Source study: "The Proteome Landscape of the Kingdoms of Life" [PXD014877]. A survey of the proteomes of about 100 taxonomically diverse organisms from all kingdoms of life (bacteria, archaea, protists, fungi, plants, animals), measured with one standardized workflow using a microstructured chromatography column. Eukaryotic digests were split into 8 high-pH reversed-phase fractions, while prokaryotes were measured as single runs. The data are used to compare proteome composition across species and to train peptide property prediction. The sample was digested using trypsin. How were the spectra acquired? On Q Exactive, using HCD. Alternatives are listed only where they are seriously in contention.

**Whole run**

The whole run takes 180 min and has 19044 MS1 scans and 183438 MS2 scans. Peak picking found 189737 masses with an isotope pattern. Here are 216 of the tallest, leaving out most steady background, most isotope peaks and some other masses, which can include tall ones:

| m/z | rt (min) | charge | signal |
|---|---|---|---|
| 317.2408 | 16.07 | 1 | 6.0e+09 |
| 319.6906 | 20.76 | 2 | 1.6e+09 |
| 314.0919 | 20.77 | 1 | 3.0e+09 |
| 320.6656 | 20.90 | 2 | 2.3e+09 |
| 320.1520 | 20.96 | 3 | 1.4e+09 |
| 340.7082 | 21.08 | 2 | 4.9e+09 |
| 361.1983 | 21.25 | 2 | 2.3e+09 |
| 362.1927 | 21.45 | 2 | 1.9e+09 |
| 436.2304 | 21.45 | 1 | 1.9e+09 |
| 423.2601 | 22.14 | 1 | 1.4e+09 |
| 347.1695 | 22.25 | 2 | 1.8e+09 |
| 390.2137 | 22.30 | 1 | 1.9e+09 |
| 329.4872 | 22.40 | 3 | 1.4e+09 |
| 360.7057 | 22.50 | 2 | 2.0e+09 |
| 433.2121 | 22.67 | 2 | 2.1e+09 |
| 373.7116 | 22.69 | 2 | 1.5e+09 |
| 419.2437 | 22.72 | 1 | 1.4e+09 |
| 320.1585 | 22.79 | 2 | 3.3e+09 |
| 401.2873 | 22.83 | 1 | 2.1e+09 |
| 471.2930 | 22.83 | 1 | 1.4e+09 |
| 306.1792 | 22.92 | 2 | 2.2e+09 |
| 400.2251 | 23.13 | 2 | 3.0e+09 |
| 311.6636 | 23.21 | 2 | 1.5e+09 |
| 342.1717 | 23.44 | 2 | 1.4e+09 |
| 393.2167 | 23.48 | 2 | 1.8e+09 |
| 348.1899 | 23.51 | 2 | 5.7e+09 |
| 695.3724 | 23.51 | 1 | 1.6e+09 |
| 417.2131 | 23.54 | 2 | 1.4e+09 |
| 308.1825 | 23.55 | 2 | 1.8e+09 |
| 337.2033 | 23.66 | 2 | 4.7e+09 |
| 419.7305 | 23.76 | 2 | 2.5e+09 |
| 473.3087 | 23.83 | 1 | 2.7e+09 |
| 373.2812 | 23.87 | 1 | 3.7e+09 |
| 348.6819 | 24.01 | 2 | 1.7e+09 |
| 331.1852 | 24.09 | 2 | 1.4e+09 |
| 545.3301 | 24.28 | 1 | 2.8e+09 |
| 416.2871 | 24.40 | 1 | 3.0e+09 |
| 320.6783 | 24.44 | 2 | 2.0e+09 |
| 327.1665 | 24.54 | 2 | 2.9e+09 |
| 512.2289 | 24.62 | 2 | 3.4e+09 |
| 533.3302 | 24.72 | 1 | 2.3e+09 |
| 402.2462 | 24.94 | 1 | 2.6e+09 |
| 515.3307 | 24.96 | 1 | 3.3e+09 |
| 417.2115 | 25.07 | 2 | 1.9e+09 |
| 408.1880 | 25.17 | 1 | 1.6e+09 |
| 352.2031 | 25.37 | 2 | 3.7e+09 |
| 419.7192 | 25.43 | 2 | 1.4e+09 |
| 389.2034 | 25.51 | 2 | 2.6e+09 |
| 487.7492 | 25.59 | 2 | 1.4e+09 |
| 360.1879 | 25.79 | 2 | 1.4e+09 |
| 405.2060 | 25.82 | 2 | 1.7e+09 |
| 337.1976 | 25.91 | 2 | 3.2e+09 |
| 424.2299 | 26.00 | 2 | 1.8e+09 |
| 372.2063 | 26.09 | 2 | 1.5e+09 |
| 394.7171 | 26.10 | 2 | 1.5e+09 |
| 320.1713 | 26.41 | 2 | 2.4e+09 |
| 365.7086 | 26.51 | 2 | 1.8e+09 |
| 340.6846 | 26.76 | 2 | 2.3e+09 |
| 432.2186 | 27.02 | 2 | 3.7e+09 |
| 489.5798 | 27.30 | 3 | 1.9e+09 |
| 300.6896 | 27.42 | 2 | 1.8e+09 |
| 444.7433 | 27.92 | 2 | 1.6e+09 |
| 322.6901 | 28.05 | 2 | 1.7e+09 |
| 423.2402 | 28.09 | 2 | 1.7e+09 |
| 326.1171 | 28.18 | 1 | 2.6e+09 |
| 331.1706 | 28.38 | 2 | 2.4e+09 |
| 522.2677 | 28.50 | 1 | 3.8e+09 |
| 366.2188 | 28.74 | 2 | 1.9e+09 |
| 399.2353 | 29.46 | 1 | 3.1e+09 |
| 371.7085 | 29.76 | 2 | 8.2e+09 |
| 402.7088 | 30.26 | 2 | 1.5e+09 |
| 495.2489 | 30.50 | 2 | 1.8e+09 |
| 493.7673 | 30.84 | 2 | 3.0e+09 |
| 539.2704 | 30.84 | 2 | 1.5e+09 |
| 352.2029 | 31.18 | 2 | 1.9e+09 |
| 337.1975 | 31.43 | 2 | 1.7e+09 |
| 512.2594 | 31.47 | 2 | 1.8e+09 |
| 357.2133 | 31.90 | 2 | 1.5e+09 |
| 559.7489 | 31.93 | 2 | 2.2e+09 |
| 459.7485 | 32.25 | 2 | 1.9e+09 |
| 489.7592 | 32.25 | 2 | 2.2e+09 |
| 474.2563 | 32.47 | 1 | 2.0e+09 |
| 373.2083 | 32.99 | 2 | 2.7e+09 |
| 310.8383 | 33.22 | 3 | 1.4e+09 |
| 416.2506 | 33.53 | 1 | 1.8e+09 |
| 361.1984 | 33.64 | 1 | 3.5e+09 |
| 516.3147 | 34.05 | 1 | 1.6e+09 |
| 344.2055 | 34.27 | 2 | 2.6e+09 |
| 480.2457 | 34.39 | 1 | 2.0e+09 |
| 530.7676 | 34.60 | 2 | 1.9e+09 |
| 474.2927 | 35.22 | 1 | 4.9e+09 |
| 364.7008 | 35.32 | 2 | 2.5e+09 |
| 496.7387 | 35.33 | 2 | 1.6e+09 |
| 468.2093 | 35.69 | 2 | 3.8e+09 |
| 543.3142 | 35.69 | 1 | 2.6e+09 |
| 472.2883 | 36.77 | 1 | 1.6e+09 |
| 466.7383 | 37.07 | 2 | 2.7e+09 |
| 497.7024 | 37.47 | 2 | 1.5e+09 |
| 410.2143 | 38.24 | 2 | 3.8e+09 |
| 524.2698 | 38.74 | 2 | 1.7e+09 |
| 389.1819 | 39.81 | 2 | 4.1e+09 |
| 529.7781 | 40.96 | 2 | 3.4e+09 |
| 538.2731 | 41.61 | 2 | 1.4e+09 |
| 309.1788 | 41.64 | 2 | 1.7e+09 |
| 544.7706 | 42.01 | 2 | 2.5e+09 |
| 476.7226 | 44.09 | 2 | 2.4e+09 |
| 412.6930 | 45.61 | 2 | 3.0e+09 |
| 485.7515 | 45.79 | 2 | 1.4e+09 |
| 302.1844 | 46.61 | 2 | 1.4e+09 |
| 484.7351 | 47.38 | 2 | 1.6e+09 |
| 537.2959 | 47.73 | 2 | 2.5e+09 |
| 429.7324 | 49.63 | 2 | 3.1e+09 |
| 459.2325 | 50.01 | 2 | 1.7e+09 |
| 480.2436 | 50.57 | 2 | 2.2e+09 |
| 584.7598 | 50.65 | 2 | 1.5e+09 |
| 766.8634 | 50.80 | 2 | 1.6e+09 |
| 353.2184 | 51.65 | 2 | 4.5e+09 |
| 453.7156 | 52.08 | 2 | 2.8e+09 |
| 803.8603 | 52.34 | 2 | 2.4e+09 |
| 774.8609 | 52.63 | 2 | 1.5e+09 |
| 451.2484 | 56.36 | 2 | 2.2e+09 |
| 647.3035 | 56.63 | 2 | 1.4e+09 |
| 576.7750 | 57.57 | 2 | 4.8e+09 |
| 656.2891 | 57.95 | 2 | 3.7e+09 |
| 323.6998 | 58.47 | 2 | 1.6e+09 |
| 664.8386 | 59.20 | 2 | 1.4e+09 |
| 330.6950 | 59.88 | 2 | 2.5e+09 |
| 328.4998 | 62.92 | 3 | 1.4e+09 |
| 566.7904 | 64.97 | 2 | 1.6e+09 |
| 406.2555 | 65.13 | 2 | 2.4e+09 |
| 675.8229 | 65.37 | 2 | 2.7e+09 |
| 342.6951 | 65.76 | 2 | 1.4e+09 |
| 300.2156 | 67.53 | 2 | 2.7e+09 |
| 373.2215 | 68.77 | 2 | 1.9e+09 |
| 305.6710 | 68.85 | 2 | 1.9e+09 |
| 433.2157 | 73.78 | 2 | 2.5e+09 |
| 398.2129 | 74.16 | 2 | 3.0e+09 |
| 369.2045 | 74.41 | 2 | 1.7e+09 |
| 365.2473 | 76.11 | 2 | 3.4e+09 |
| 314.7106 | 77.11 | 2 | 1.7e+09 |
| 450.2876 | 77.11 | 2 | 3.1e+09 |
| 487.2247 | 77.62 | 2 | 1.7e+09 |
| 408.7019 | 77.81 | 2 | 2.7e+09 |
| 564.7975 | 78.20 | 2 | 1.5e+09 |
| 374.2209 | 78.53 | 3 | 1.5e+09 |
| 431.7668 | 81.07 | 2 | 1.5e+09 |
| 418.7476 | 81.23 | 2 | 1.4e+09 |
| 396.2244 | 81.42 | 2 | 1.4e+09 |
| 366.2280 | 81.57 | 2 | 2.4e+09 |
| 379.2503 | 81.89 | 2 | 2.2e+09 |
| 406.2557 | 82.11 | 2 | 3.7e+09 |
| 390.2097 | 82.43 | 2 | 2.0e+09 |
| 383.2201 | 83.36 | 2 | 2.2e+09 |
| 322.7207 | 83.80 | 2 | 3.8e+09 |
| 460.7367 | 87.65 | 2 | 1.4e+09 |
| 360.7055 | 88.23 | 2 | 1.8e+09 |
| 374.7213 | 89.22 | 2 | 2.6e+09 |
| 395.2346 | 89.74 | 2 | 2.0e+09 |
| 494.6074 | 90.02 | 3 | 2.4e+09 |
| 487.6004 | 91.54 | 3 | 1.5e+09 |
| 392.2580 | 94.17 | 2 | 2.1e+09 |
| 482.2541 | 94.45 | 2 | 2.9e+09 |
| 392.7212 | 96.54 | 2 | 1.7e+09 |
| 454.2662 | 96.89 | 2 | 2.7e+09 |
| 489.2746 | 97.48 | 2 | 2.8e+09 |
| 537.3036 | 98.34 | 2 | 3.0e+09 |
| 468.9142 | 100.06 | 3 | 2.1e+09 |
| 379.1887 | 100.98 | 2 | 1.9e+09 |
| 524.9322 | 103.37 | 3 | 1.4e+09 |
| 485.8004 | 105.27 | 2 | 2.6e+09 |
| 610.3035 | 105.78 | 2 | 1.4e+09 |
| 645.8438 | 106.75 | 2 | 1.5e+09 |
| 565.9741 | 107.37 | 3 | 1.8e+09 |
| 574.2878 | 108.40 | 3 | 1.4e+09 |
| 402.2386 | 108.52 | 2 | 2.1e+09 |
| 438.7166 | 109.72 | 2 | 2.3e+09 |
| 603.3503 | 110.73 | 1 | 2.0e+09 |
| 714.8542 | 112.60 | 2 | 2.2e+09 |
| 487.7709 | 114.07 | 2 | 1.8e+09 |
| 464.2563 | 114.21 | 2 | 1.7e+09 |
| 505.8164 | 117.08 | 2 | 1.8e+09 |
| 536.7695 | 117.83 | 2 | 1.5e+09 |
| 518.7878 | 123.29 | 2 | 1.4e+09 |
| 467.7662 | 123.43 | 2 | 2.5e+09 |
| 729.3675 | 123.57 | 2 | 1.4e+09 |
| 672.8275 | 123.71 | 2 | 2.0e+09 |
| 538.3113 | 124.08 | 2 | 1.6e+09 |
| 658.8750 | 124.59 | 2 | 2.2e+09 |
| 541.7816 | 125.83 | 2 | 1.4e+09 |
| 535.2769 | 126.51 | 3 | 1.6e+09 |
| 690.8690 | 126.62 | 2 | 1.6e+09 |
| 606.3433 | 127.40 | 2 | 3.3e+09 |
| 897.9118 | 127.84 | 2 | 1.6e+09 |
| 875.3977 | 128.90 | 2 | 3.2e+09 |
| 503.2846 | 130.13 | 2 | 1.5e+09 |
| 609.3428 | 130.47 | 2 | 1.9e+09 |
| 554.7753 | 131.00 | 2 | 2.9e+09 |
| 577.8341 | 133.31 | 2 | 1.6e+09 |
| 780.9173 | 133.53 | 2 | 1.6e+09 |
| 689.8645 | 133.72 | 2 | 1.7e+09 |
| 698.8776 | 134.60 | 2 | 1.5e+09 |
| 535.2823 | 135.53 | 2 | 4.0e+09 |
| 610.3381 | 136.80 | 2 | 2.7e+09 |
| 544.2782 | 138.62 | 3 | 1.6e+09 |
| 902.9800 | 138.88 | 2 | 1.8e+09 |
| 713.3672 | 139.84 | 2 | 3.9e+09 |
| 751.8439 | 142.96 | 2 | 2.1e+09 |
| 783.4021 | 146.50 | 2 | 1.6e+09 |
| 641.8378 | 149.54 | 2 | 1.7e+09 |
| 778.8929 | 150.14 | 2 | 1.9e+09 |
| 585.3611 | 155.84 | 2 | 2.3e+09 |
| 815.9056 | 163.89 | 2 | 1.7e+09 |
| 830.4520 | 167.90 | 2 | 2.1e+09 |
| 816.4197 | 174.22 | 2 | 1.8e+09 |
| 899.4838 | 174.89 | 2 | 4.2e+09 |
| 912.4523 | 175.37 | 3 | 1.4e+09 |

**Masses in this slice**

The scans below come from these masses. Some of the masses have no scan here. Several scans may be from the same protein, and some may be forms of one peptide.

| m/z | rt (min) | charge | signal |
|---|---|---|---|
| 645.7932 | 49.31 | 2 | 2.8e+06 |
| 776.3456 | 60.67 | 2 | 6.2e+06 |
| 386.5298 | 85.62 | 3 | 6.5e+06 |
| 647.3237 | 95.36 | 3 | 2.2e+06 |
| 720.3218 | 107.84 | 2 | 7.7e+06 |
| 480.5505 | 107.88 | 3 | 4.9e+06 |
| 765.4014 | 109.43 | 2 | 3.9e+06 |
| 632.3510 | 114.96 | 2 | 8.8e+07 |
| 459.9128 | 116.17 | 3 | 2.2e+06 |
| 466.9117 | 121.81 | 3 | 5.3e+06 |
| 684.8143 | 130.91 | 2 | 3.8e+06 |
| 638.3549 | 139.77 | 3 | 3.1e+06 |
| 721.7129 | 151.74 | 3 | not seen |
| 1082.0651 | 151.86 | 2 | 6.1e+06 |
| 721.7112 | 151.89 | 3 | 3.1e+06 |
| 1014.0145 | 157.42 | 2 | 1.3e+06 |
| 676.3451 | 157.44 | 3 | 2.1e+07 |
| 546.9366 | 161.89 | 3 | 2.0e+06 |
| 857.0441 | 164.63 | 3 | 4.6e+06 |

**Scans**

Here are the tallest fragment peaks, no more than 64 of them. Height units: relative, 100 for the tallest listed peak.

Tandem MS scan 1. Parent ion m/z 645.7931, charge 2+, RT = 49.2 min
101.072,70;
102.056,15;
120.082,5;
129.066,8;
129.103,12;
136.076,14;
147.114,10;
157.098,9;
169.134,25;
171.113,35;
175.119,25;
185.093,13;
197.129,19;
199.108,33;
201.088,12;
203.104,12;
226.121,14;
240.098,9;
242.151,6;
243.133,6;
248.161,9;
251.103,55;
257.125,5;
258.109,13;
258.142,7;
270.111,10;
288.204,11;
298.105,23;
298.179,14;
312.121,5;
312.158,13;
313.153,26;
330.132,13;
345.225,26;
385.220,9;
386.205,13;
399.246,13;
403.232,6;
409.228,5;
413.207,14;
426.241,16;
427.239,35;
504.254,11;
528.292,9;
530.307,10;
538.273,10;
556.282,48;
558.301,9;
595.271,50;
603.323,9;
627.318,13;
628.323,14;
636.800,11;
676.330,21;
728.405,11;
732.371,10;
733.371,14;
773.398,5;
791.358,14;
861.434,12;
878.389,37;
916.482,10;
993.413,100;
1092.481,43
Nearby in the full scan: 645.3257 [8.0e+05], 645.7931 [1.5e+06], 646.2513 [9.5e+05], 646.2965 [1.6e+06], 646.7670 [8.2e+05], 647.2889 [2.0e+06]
Suggested sequence: TPVDSDSEDGLR (prob. 99%)
Assigned peaks: 993.413 -> y9, 595.271 -> y11(2+), 1092.481 -> y10, 878.389 -> y8, 171.113 -> a2, 199.108 -> b2, 345.225 -> y3, 175.119 -> y1, 676.330 -> y6, 102.056 -> E immonium, 298.179 -> b3, 413.207 -> b4, 791.358 -> y7, 312.158 -> PVD internal, 636.800 -> p-H2O(2+), 288.204 -> y2

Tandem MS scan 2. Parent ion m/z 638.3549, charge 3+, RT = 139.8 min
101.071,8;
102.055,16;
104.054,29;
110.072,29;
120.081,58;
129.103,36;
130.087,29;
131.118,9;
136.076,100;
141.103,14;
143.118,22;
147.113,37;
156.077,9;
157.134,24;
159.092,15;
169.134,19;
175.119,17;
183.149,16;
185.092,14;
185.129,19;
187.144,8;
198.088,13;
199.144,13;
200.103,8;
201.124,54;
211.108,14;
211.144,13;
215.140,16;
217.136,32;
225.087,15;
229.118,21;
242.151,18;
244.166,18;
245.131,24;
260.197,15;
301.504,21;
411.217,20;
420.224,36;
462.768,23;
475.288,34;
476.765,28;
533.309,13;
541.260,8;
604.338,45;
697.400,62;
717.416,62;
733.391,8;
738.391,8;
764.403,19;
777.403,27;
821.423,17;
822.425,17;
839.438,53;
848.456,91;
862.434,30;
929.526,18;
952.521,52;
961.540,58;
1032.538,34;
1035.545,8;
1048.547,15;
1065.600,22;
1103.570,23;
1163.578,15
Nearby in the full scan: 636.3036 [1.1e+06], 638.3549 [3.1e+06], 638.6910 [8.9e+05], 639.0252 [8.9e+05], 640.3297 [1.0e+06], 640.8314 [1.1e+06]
Suggested sequence: LQRPENTLLMIEGGTLK (prob. 99%)
Assigned peaks: 848.456 -> y8, 717.416 -> y7, 961.540 -> y9, 201.124 -> y4-NH3(2+), 839.438 -> b7, 952.521 -> b8, 147.113 -> y1, 420.224 -> b7(2+), 129.103 -> y1-H2O, 475.288 -> y5, 217.136 -> LM-CO internal, 130.087 -> y1-NH3, 104.054 -> M immonium, 476.765 -> b8(2+), 245.131 -> LM internal, 1065.600 -> b9, 411.217 -> b7-H2O(2+), 242.151 -> b2, 822.425 -> b7-H2O+i, 821.423 -> b7-H2O, 215.140 -> TL internal, 102.055 -> E immonium, 260.197 -> y2, 533.309 -> b9(2+), 187.144 -> TL-CO internal, 101.071 -> Q immonium, 738.391 -> b6

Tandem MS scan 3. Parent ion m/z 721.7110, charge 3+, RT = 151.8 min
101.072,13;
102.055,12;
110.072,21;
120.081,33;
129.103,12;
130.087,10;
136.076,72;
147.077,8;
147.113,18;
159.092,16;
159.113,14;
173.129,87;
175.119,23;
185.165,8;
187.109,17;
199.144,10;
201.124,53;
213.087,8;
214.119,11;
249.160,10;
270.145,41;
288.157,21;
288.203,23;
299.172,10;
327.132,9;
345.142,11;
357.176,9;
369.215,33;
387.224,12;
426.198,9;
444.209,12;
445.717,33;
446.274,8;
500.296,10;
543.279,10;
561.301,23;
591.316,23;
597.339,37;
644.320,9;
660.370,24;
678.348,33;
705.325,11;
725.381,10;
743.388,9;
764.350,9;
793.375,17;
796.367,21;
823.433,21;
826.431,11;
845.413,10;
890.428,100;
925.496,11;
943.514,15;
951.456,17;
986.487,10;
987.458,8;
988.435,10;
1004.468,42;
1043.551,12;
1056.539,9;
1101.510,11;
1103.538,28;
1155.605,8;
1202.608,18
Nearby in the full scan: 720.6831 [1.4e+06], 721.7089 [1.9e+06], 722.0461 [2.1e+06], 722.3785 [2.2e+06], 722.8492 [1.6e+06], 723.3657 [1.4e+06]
Suggested sequence: SLSVLSSSTVVVNPDSPEAFK (prob. 99%)
Assigned peaks: 890.428 -> y8, 173.129 -> a2, 201.124 -> b2, 1004.468 -> y9, 270.145 -> b3-H2O, 120.081 -> F immonium, 369.215 -> b4-H2O, 445.717 -> y8(2+), 678.348 -> y6, 1103.538 -> y10, 591.316 -> y5, 288.157 -> b3, 147.113 -> y1, 1202.608 -> y11, 793.375 -> y7, 187.109 -> SV internal, 943.514 -> b10-H2O, 159.113 -> SV-CO internal, 102.055 -> E immonium, 129.103 -> y1-H2O, 387.224 -> b4, 214.119 -> VN internal, 130.087 -> y1-NH3, 199.144 -> VV internal, 426.198 -> VNPD internal, 327.132 -> NPD internal, 743.388 -> b8-H2O, 213.087 -> PD internal

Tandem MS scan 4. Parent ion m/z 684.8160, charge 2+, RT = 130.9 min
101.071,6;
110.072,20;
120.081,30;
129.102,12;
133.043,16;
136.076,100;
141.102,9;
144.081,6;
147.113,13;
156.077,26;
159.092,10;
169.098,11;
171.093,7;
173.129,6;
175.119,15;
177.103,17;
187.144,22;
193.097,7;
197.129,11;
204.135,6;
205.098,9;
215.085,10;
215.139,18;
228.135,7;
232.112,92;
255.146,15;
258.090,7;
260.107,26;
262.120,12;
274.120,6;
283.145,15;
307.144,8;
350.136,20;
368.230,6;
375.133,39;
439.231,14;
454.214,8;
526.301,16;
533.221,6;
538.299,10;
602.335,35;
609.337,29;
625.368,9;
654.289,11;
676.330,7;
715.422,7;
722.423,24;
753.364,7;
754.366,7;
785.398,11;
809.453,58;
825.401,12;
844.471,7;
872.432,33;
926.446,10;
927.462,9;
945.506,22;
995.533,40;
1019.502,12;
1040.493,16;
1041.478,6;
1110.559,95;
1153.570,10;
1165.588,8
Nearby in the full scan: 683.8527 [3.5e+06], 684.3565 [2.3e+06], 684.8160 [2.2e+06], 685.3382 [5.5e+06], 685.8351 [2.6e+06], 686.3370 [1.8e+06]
Suggested sequence: ADYFSC[Carbamidomethyl]VGTIVH (prob. 99%)
Assigned peaks: 136.076 -> Y immonium, 872.432 -> y8, 120.081 -> F immonium, 156.077 -> y1, 110.072 -> H immonium, 350.136 -> b3, 133.043 -> C(cam) immonium, 526.301 -> y5, 255.146 -> y2, 1019.502 -> y9, 785.398 -> y7, 625.368 -> y6, 368.230 -> y3

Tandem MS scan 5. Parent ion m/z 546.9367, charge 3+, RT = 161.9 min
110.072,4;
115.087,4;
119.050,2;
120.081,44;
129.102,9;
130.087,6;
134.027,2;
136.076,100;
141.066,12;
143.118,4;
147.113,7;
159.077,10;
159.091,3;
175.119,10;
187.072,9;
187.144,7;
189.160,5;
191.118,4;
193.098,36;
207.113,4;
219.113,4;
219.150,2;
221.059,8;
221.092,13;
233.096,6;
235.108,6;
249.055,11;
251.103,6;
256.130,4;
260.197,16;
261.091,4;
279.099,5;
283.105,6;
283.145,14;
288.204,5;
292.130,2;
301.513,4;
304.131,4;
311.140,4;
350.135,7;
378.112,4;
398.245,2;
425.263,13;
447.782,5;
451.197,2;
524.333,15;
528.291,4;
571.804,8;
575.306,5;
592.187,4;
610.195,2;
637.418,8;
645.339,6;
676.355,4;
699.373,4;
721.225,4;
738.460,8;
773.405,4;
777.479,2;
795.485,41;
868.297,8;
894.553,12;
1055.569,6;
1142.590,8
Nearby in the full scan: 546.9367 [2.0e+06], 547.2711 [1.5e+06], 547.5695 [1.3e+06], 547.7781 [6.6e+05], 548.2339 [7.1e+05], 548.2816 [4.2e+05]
Suggested sequence: ADYFSC[Carbamidomethyl]VGTIVHLR isolated at M+1 (prob. 90%)
Assigned peaks: 136.076 -> Y immonium, 120.081 -> F immonium, 795.485 -> y7, 524.333 -> y4, 283.145 -> YF-CO internal, 425.263 -> y3, 894.553 -> y8, 159.077 -> a2, 175.119 -> y1, 187.072 -> b2, 637.418 -> y5, 738.460 -> y6, 350.135 -> b3, 251.103 -> DY-CO internal, 235.108 -> FS internal, 279.099 -> DY internal, 447.782 -> y8(2+), 288.204 -> y2, 311.140 -> YF internal, 207.113 -> FS-CO internal, 110.072 -> H immonium, 777.479 -> y7-H2O, 398.245 -> y7(2+)

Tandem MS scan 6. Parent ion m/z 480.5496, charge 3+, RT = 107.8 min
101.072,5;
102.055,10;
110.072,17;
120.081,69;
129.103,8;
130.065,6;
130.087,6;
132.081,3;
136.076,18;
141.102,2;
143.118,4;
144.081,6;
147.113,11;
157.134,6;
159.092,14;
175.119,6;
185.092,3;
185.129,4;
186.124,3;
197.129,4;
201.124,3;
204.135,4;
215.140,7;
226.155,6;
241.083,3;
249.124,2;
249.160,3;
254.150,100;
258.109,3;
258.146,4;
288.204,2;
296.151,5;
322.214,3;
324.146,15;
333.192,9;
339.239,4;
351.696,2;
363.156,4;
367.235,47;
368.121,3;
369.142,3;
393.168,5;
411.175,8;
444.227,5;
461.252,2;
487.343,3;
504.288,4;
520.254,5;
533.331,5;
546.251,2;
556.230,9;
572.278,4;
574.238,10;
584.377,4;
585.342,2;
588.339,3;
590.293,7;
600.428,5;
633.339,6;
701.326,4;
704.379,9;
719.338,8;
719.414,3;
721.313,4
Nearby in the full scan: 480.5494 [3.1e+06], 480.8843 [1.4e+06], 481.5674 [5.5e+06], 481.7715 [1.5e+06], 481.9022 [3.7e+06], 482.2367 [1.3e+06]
Suggested sequence: HWSYFEEQWK (prob. 99%)
Assigned peaks: 120.081 -> F immonium, 136.076 -> Y immonium, 110.072 -> H immonium, 324.146 -> b2, 159.092 -> W immonium, 147.113 -> y1, 574.238 -> b4, 102.055 -> E immonium, 333.192 -> y2, 556.230 -> b4-H2O, 719.338 -> y5, 129.103 -> y1-H2O, 411.175 -> b3, 590.293 -> y4, 130.087 -> y1-NH3, 296.151 -> a2, 444.227 -> y3-NH3, 393.168 -> b3-H2O, 101.072 -> Q immonium, 572.278 -> y4-H2O, 701.326 -> y5-H2O, 721.313 -> b5, 258.109 -> EQ internal, 546.251 -> a4, 461.252 -> y3

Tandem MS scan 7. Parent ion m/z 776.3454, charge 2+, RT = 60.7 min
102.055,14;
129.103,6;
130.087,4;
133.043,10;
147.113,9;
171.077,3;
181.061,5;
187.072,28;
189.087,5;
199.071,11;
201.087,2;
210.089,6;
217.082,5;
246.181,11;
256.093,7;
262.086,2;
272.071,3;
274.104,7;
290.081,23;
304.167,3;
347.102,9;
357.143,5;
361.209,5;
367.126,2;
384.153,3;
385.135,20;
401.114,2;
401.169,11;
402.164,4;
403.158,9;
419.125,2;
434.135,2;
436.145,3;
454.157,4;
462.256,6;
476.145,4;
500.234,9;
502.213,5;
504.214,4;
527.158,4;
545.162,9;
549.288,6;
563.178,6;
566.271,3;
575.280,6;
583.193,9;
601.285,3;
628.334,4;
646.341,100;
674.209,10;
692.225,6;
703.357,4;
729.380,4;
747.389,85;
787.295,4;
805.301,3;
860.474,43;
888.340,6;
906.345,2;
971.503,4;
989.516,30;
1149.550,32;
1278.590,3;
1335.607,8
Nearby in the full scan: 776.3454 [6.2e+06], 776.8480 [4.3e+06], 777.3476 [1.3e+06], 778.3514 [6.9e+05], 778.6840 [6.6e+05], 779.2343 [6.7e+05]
Suggested sequence: ESGEC[Carbamidomethyl]EITPSTDVK (prob. 99%)
Assigned peaks: 646.341 -> y6, 747.389 -> y7, 860.474 -> y8, 1149.550 -> y10, 989.516 -> y9, 187.072 -> GE internal, 290.081 -> EC[Carbamidomethyl] internal, 385.135 -> b4-H2O, 102.055 -> a1, 199.071 -> b2-H2O, 246.181 -> y2, 401.169 -> PSTD internal, 674.209 -> b6-H2O, 133.043 -> C(cam) immonium, 147.113 -> y1, 545.162 -> b5-H2O, 500.234 -> PSTDV internal, 347.102 -> GEC[Carbamidomethyl] internal, 1335.607 -> y12, 256.093 -> b3-H2O, 274.104 -> b3, 563.178 -> b5, 888.340 -> b8-H2O, 692.225 -> b6, 549.288 -> y5, 462.256 -> y4, 575.280 -> y10(2+), 129.103 -> y1-H2O, 189.087 -> a2, 217.082 -> b2, 361.209 -> y3, 729.380 -> y7-H2O, 971.503 -> y9-H2O, 476.145 -> GEC[Carbamidomethyl]E internal, 130.087 -> y1-NH3, 787.295 -> b7-H2O, 504.214 -> C[Carbamidomethyl]EIT internal, 628.334 -> y6-H2O, 566.271 -> y10-H2O(2+), 805.301 -> b7, 1278.590 -> y11, 272.071 -> EC[Carbamidomethyl]-H2O internal, 401.114 -> EC[Carbamidomethyl]E-H2O internal, 419.125 -> EC[Carbamidomethyl]E internal, 262.086 -> EC[Carbamidomethyl]-CO internal, 906.345 -> b8, 434.135 -> SGEC[Carbamidomethyl] internal

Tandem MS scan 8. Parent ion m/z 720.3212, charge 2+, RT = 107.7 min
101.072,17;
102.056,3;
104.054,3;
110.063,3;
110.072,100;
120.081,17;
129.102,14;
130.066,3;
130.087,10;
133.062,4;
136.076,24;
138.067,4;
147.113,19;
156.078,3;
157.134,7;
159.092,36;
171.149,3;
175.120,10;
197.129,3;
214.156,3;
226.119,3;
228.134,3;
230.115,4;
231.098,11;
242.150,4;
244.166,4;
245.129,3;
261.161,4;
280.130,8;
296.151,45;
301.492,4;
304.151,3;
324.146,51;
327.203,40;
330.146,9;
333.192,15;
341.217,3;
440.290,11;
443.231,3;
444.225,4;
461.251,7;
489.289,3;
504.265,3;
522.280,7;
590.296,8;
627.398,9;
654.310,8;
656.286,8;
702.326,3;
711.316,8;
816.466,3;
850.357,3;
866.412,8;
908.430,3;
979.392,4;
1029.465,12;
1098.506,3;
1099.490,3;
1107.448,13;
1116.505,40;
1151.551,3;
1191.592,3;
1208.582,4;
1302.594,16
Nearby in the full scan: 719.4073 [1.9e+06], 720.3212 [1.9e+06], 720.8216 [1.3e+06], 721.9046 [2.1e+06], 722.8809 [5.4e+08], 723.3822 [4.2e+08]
The same neutral mass as scan 6, in a different charge state and at about the same time. Shared peaks include scan 6's b2, y1, y2, y3 and y4.
Suggested sequence: HWSYFEEQWK (prob. 99%)
Assigned peaks: 110.072 -> H immonium, 324.146 -> b2, 296.151 -> a2, 1116.505 -> y8, 159.092 -> W immonium, 136.076 -> Y immonium, 147.113 -> y1, 101.072 -> Q immonium, 120.081 -> F immonium, 1302.594 -> y9, 333.192 -> y2, 129.102 -> y1-H2O, 1107.448 -> b8, 1029.465 -> y7, 130.087 -> y1-NH3, 590.296 -> y4, 866.412 -> y6, 711.316 -> p-H2O(2+), 461.251 -> y3, 979.392 -> b7, 444.225 -> y3-NH3, 850.357 -> b6, 102.056 -> E immonium, 1099.490 -> y8-NH3, 1098.506 -> y8-H2O

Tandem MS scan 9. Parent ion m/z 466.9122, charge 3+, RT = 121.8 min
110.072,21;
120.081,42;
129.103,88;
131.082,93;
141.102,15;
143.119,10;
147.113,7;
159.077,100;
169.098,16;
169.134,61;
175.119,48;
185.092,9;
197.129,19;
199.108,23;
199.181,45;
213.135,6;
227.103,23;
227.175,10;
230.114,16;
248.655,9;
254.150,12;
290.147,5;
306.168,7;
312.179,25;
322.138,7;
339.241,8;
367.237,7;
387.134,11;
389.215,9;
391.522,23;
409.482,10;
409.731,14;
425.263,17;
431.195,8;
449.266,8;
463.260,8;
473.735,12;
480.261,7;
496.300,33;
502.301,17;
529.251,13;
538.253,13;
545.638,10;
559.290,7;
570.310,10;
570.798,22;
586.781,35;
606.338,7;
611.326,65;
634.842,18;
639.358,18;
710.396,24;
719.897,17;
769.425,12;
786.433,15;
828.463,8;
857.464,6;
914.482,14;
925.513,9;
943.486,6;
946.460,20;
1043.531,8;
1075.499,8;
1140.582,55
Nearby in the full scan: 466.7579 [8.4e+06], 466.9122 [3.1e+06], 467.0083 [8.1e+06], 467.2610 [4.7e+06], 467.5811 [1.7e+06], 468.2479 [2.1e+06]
Suggested sequence: LLPEC[Carbamidomethyl]FHLVDR (prob. 99%)
Assigned peaks: 175.119 -> y1, 199.181 -> a2, 120.081 -> F immonium, 586.781 -> y9(2+), 391.522 -> y9(3+), 110.072 -> H immonium, 946.460 -> y7, 639.358 -> y5, 502.301 -> y4, 786.433 -> y6, 529.251 -> y8-H2O(2+), 538.253 -> y8(2+), 473.735 -> y7(2+), 387.134 -> PEC[Carbamidomethyl] internal, 227.175 -> b2, 389.215 -> y3, 1075.499 -> y8, 290.147 -> y2

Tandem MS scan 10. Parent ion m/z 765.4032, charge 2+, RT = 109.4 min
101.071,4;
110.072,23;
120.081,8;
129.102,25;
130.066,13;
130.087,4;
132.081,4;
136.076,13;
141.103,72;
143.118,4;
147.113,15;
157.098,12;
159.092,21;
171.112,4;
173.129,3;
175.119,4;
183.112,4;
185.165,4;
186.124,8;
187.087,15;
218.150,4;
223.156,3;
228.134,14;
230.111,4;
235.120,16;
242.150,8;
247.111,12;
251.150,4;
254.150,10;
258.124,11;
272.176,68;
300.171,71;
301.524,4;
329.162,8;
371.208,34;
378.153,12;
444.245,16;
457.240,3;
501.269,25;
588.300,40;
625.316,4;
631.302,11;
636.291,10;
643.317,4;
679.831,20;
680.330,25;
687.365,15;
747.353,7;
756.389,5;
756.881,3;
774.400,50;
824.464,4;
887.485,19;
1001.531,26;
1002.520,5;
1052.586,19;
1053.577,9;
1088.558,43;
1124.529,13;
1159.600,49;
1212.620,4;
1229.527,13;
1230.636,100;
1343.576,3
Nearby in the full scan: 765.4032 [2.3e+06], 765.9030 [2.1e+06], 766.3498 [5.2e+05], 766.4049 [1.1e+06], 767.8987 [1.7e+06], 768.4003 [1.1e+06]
Suggested sequence: IWAASNLSVSGPEAK (prob. 99%)
Assigned peaks: 1230.636 -> y13, 300.171 -> b2, 272.176 -> a2, 774.400 -> y8, 1159.600 -> y12, 1088.558 -> y11, 588.300 -> y6, 371.208 -> b3, 1001.531 -> y10, 501.269 -> y5, 129.102 -> y1-H2O, 159.092 -> W immonium, 887.485 -> y9, 444.245 -> y4, 147.113 -> y1, 687.365 -> y7, 228.134 -> NL internal, 258.124 -> WA internal, 329.162 -> WAA internal, 130.087 -> y1-NH3, 1212.620 -> y13-H2O, 625.316 -> b6-H2O, 643.317 -> b6, 218.150 -> y2

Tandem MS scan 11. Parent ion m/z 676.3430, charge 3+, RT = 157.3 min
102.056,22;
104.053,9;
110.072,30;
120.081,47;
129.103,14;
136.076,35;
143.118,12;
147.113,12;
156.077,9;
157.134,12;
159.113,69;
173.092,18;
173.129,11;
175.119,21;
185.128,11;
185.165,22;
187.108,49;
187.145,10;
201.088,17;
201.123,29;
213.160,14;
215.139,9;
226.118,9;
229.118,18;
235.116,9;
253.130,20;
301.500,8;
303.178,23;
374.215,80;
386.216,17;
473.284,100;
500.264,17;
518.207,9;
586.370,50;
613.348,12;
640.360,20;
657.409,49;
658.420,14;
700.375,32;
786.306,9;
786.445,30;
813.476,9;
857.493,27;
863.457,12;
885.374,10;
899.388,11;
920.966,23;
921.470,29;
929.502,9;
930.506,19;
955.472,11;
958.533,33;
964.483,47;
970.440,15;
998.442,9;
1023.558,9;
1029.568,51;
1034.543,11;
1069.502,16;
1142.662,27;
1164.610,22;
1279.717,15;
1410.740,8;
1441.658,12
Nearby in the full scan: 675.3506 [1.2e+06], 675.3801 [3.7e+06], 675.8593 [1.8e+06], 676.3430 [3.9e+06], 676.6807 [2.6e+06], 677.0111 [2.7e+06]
Suggested sequence: VSDDTVMHLATAEALVAAGR (prob. 99%)
Assigned peaks: 473.284 -> y5, 374.215 -> y4, 159.113 -> a2, 1029.568 -> y11, 586.370 -> y6, 657.409 -> y7, 187.108 -> b2, 964.483 -> y19(2+), 958.533 -> y10, 110.072 -> H immonium, 786.445 -> y8, 921.470 -> y18(2+)+i, 201.123 -> TV internal, 1142.662 -> y12, 857.493 -> y9, 920.966 -> y18(2+), 303.178 -> y3, 102.056 -> E immonium, 185.165 -> LV-CO internal, 175.119 -> y1, 640.360 -> y13(2+), 173.092 -> AT internal, 201.088 -> AE internal, 1069.502 -> b10, 1279.717 -> y13, 213.160 -> LV internal, 1441.658 -> b14, 863.457 -> y17(2+), 157.134 -> LA-CO internal, 955.472 -> y19-H2O(2+), 185.128 -> LA internal, 173.129 -> TV-CO internal, 885.374 -> b8, 518.207 -> b5, 104.053 -> M immonium, 1410.740 -> y14

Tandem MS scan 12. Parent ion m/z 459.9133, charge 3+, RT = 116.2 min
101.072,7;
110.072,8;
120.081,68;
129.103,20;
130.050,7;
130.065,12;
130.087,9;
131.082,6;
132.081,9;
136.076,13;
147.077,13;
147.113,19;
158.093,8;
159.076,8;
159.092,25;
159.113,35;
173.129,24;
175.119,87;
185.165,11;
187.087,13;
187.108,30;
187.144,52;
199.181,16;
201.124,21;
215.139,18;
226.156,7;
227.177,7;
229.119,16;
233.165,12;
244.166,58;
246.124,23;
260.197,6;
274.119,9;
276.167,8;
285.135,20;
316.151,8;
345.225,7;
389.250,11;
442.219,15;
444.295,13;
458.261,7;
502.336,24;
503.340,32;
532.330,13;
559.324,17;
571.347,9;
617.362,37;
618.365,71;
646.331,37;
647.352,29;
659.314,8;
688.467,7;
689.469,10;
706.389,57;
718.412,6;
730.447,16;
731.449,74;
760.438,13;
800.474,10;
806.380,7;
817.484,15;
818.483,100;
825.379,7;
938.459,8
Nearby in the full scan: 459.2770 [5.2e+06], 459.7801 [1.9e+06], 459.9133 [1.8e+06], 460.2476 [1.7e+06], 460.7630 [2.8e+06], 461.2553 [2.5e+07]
Suggested sequence: KQDTWFIVDPK isolated at M+1 (prob. 80%)
Assigned peaks: 120.081 -> F immonium, 244.166 -> y2, 159.092 -> W immonium, 129.103 -> y1-H2O, 147.113 -> y1, 130.087 -> y1-NH3, 571.347 -> y5, 659.314 -> b5, 806.380 -> b6, 458.261 -> y4, 101.072 -> Q immonium, 226.156 -> y2-H2O, 718.412 -> y6

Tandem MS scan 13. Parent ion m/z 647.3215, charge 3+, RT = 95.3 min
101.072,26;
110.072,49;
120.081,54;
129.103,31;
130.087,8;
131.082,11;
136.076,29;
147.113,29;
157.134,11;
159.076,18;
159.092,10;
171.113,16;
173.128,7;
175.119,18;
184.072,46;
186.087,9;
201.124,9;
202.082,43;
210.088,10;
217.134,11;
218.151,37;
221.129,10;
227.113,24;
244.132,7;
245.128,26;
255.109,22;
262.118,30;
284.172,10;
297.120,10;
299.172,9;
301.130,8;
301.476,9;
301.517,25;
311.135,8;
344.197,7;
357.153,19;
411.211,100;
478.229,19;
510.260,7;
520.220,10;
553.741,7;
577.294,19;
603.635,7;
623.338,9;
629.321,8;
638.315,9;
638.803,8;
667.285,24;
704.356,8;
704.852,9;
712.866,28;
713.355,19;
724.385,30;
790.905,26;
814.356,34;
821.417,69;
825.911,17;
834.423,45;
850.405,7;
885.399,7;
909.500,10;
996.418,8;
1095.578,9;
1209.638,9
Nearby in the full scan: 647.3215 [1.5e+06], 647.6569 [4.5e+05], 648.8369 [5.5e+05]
Suggested sequence: GGSASGVNTNWK[Carbamidomethyl]TLYEAK (prob. 90%)
Assigned peaks: 184.072 -> b3-H2O, 834.423 -> y14(2+), 202.082 -> b3, 218.151 -> y2, 129.103 -> y1-H2O, 724.385 -> y6, 147.113 -> y1, 136.076 -> Y immonium, 712.866 -> y11(2+), 790.905 -> y13(2+), 255.109 -> b4-H2O, 825.911 -> y14-NH3(2+), 159.092 -> W immonium, 909.500 -> y7, 1209.638 -> y9, 201.124 -> y2-NH3, 623.338 -> y5, 1095.578 -> y8, 704.852 -> y11-NH3(2+)+i, 130.087 -> y1-NH3, 704.356 -> y11-NH3(2+), 510.260 -> y4

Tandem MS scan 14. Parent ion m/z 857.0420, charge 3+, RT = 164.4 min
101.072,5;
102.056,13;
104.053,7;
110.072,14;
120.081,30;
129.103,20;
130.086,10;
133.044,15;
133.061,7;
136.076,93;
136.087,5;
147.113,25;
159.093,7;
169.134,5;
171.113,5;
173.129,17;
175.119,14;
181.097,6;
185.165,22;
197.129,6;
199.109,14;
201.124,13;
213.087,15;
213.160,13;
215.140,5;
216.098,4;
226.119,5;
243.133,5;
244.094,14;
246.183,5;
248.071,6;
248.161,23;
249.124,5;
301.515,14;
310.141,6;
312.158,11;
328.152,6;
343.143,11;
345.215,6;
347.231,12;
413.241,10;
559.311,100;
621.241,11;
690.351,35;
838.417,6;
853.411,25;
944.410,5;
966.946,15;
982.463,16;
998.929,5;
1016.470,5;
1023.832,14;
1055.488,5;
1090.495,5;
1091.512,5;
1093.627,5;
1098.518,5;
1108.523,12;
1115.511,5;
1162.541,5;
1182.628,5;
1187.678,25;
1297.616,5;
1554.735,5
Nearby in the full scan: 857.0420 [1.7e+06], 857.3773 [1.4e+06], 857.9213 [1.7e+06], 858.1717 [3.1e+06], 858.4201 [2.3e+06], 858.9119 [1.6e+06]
Suggested sequence: no peptide assigned

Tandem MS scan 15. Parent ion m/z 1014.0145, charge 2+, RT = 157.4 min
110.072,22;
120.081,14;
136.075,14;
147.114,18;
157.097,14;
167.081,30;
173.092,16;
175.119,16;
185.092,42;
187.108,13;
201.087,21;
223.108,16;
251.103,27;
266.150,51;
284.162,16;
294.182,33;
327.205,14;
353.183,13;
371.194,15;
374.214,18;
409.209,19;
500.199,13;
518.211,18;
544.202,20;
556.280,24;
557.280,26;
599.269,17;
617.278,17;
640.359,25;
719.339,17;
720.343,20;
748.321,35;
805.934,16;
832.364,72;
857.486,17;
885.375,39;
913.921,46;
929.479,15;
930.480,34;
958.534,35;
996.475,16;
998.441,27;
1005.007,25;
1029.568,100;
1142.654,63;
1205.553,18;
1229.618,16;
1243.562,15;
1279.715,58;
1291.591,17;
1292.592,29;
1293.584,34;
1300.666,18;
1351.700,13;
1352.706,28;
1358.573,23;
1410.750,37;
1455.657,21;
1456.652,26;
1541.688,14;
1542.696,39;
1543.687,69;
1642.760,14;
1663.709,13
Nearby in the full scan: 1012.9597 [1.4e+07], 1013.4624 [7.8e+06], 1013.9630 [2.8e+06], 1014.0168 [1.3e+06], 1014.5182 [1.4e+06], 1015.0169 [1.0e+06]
The same neutral mass as scan 11, at another charge and at about the same time. The peaks in common include that scan's y4, y9, y10, y11, y12, y13, y13(2+) and y14.
Suggested sequence: VSDDTVMHLATAEALVAAGR (prob. 99%)
Assigned peaks: 1029.568 -> y11, 1142.654 -> y12, 1279.715 -> y13, 885.375 -> b8, 1410.750 -> y14, 748.321 -> b7, 958.534 -> y10, 1005.007 -> p-H2O(2+), 640.359 -> y13(2+), 110.072 -> H immonium, 518.211 -> b5, 374.214 -> y4, 857.486 -> y9, 617.278 -> b6, 599.269 -> b6-H2O, 175.119 -> y1, 805.934 -> y16(2+), 187.108 -> b2, 500.199 -> b5-H2O

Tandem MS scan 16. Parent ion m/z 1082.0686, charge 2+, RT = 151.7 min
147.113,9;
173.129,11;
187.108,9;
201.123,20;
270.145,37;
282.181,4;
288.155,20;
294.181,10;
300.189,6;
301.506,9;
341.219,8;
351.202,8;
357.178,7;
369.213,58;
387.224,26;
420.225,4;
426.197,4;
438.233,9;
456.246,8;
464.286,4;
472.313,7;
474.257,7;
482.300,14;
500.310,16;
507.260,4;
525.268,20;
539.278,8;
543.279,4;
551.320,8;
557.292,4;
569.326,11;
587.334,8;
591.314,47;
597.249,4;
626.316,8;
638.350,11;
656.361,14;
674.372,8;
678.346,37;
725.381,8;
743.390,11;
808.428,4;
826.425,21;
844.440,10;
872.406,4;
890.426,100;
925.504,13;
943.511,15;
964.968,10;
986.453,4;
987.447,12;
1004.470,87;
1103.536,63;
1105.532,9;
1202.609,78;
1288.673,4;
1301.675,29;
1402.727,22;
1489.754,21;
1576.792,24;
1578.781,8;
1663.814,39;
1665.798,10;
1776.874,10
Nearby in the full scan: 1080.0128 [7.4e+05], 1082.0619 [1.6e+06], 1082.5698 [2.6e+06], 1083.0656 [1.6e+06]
Same neutral mass as scan 3, in a different charge state and at about the same time. Shared peaks include scan 3's b4, y1, y5, y6, y8, y9, y10 and y11.
Suggested sequence: SLSVLSSSTVVVNPDSPEAFK (prob. 90%)
Assigned peaks: 890.426 -> y8, 1004.470 -> y9, 1202.609 -> y11, 1103.536 -> y10, 369.213 -> b4-H2O, 591.314 -> y5, 1663.814 -> y16, 678.346 -> y6, 270.145 -> b3-H2O, 1301.675 -> y12, 387.224 -> b4, 1576.792 -> y15, 1402.727 -> y13, 1489.754 -> y14, 201.123 -> b2, 288.155 -> b3, 500.310 -> b5, 943.511 -> b10-H2O, 656.361 -> b7-H2O, 482.300 -> b5-H2O, 987.447 -> y9-NH3, 173.129 -> a2, 743.390 -> b8-H2O, 569.326 -> b6-H2O, 294.181 -> y2, 844.440 -> b9-H2O, 147.113 -> y1, 187.108 -> SV internal, 674.372 -> b7, 472.313 -> a5, 300.189 -> LSV internal, 282.181 -> LSV-H2O internal, 597.249 -> PDSPEA internal, 426.197 -> VNPD internal, 986.453 -> y9-H2O

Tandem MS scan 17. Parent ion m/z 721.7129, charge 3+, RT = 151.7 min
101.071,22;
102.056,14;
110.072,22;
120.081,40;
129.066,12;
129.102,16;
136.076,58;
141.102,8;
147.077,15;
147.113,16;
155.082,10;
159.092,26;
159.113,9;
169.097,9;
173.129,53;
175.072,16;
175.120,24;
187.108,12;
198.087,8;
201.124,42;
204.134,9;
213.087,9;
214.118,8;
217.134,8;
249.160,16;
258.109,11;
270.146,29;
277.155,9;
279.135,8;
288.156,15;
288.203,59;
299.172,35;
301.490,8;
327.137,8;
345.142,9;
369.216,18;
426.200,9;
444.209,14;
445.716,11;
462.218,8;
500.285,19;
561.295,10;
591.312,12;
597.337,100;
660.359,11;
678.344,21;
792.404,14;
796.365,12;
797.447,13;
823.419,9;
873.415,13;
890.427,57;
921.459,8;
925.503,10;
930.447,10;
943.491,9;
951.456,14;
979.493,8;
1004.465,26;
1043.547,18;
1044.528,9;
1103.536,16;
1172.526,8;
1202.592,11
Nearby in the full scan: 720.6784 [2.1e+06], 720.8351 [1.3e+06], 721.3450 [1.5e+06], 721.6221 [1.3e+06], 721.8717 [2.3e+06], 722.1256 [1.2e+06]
The same precursor as scan 3 and at about the same time. The peaks in common include that scan's y1, y5, y6, y8, y8(2+), y9, y10 and y11.
Suggested sequence: SLSVLSSSTVVVNPDSPEAFK (prob. 90%)
Assigned peaks: 890.427 -> y8, 173.129 -> a2, 201.124 -> b2, 120.081 -> F immonium, 270.146 -> b3-H2O, 1004.465 -> y9, 678.344 -> y6, 369.216 -> b4-H2O, 129.102 -> y1-H2O, 1103.536 -> y10, 147.113 -> y1, 288.156 -> b3, 102.056 -> E immonium, 591.312 -> y5, 445.716 -> y8(2+), 1202.592 -> y11, 277.155 -> y2-NH3, 426.200 -> VNPD internal

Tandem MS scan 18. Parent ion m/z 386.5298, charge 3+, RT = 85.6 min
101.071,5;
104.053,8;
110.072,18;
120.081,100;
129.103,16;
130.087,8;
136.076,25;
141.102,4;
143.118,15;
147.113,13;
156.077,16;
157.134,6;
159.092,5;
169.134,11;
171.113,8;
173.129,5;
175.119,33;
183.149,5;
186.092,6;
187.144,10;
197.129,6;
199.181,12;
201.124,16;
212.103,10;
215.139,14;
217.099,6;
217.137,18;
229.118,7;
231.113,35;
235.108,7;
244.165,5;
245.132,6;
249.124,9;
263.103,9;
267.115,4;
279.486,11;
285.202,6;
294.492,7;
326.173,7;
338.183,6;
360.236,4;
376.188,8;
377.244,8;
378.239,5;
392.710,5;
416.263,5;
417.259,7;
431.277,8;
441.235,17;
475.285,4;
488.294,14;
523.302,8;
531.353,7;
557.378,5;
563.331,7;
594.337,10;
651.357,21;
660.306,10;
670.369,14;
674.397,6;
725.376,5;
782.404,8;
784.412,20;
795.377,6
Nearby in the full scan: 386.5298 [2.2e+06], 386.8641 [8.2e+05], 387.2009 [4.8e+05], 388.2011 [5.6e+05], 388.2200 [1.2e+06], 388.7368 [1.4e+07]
Suggested sequence: EFPNFK[Carbamidomethyl]YR (prob. 90%)
Assigned peaks: 120.081 -> F immonium, 175.119 -> y1, 136.076 -> Y immonium, 784.412 -> y5, 441.235 -> y6(2+), 670.369 -> y4, 249.124 -> a2, 523.302 -> y3, 294.492 -> y6(3+), 338.183 -> y2, 392.710 -> y5(2+)

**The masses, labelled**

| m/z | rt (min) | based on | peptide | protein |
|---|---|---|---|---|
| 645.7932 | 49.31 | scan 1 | TPVDSDSEDGLR | KLHL11 |
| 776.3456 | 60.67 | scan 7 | ESGEC[Carbamidomethyl]EITPSTDVK | ERN2 |
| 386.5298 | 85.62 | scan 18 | EFPNFK[Carbamidomethyl]YR | RPA1 |
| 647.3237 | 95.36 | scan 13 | GGSASGVNTNWK[Carbamidomethyl]TLYEAK | RPA1 |
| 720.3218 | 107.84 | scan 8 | HWSYFEEQWK | ADPRH |
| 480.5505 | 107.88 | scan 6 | HWSYFEEQWK | ADPRH |
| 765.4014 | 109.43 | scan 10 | IWAASNLSVSGPEAK | POT1 |
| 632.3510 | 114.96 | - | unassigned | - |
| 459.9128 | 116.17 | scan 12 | KQDTWFIVDPK isolated at M+1 (uncertain) | ERN2, if the peptide is right |
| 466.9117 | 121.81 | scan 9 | LLPEC[Carbamidomethyl]FHLVDR | ERN2 |
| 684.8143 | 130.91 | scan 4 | ADYFSC[Carbamidomethyl]VGTIVH | RPA1 |
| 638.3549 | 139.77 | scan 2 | LQRPENTLLMIEGGTLK | POT1 |
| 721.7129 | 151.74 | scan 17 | SLSVLSSSTVVVNPDSPEAFK | RPA1 |
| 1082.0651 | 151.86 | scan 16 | SLSVLSSSTVVVNPDSPEAFK | RPA1 |
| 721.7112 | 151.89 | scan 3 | SLSVLSSSTVVVNPDSPEAFK | RPA1 |
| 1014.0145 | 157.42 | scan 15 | VSDDTVMHLATAEALVAAGR | ADPRH |
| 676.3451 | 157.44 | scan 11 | VSDDTVMHLATAEALVAAGR | ADPRH |
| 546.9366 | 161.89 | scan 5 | ADYFSC[Carbamidomethyl]VGTIVHLR isolated at M+1 | RPA1 |
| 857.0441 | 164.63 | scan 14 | unassigned | - |

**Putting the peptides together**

- Scans 2 and 10: 2 peptides of Protection of telomeres protein 1 (POT1, P62597). These scans cover residues 282-296 and 587-603 of its 778 residues.
- Scans 3, 4, 5, 13, 16, 17 and 18: 5 peptides of Replication protein A 70 kDa DNA-binding subunit (RPA1, Q5ZJJ2). These scans cover residues 387-407, 429-446, 456-469 and 503-510 of its 614 residues.
- Scans 6, 8, 11 and 15: 2 peptides of ADP-ribosylhydrolase ARH1 (ADPRH, A0A8V0XTA2). These scans cover residues 88-107 and 254-263 of its 385 residues.
- Scans 7 and 9: 2 peptides of Serine/threonine-protein kinase/endoribonuclease IRE1 (ERN2, A0A8V0Z6T1). These scans cover residues 333-346 and 587-597 of its 956 residues. Scan 12 may belong here too.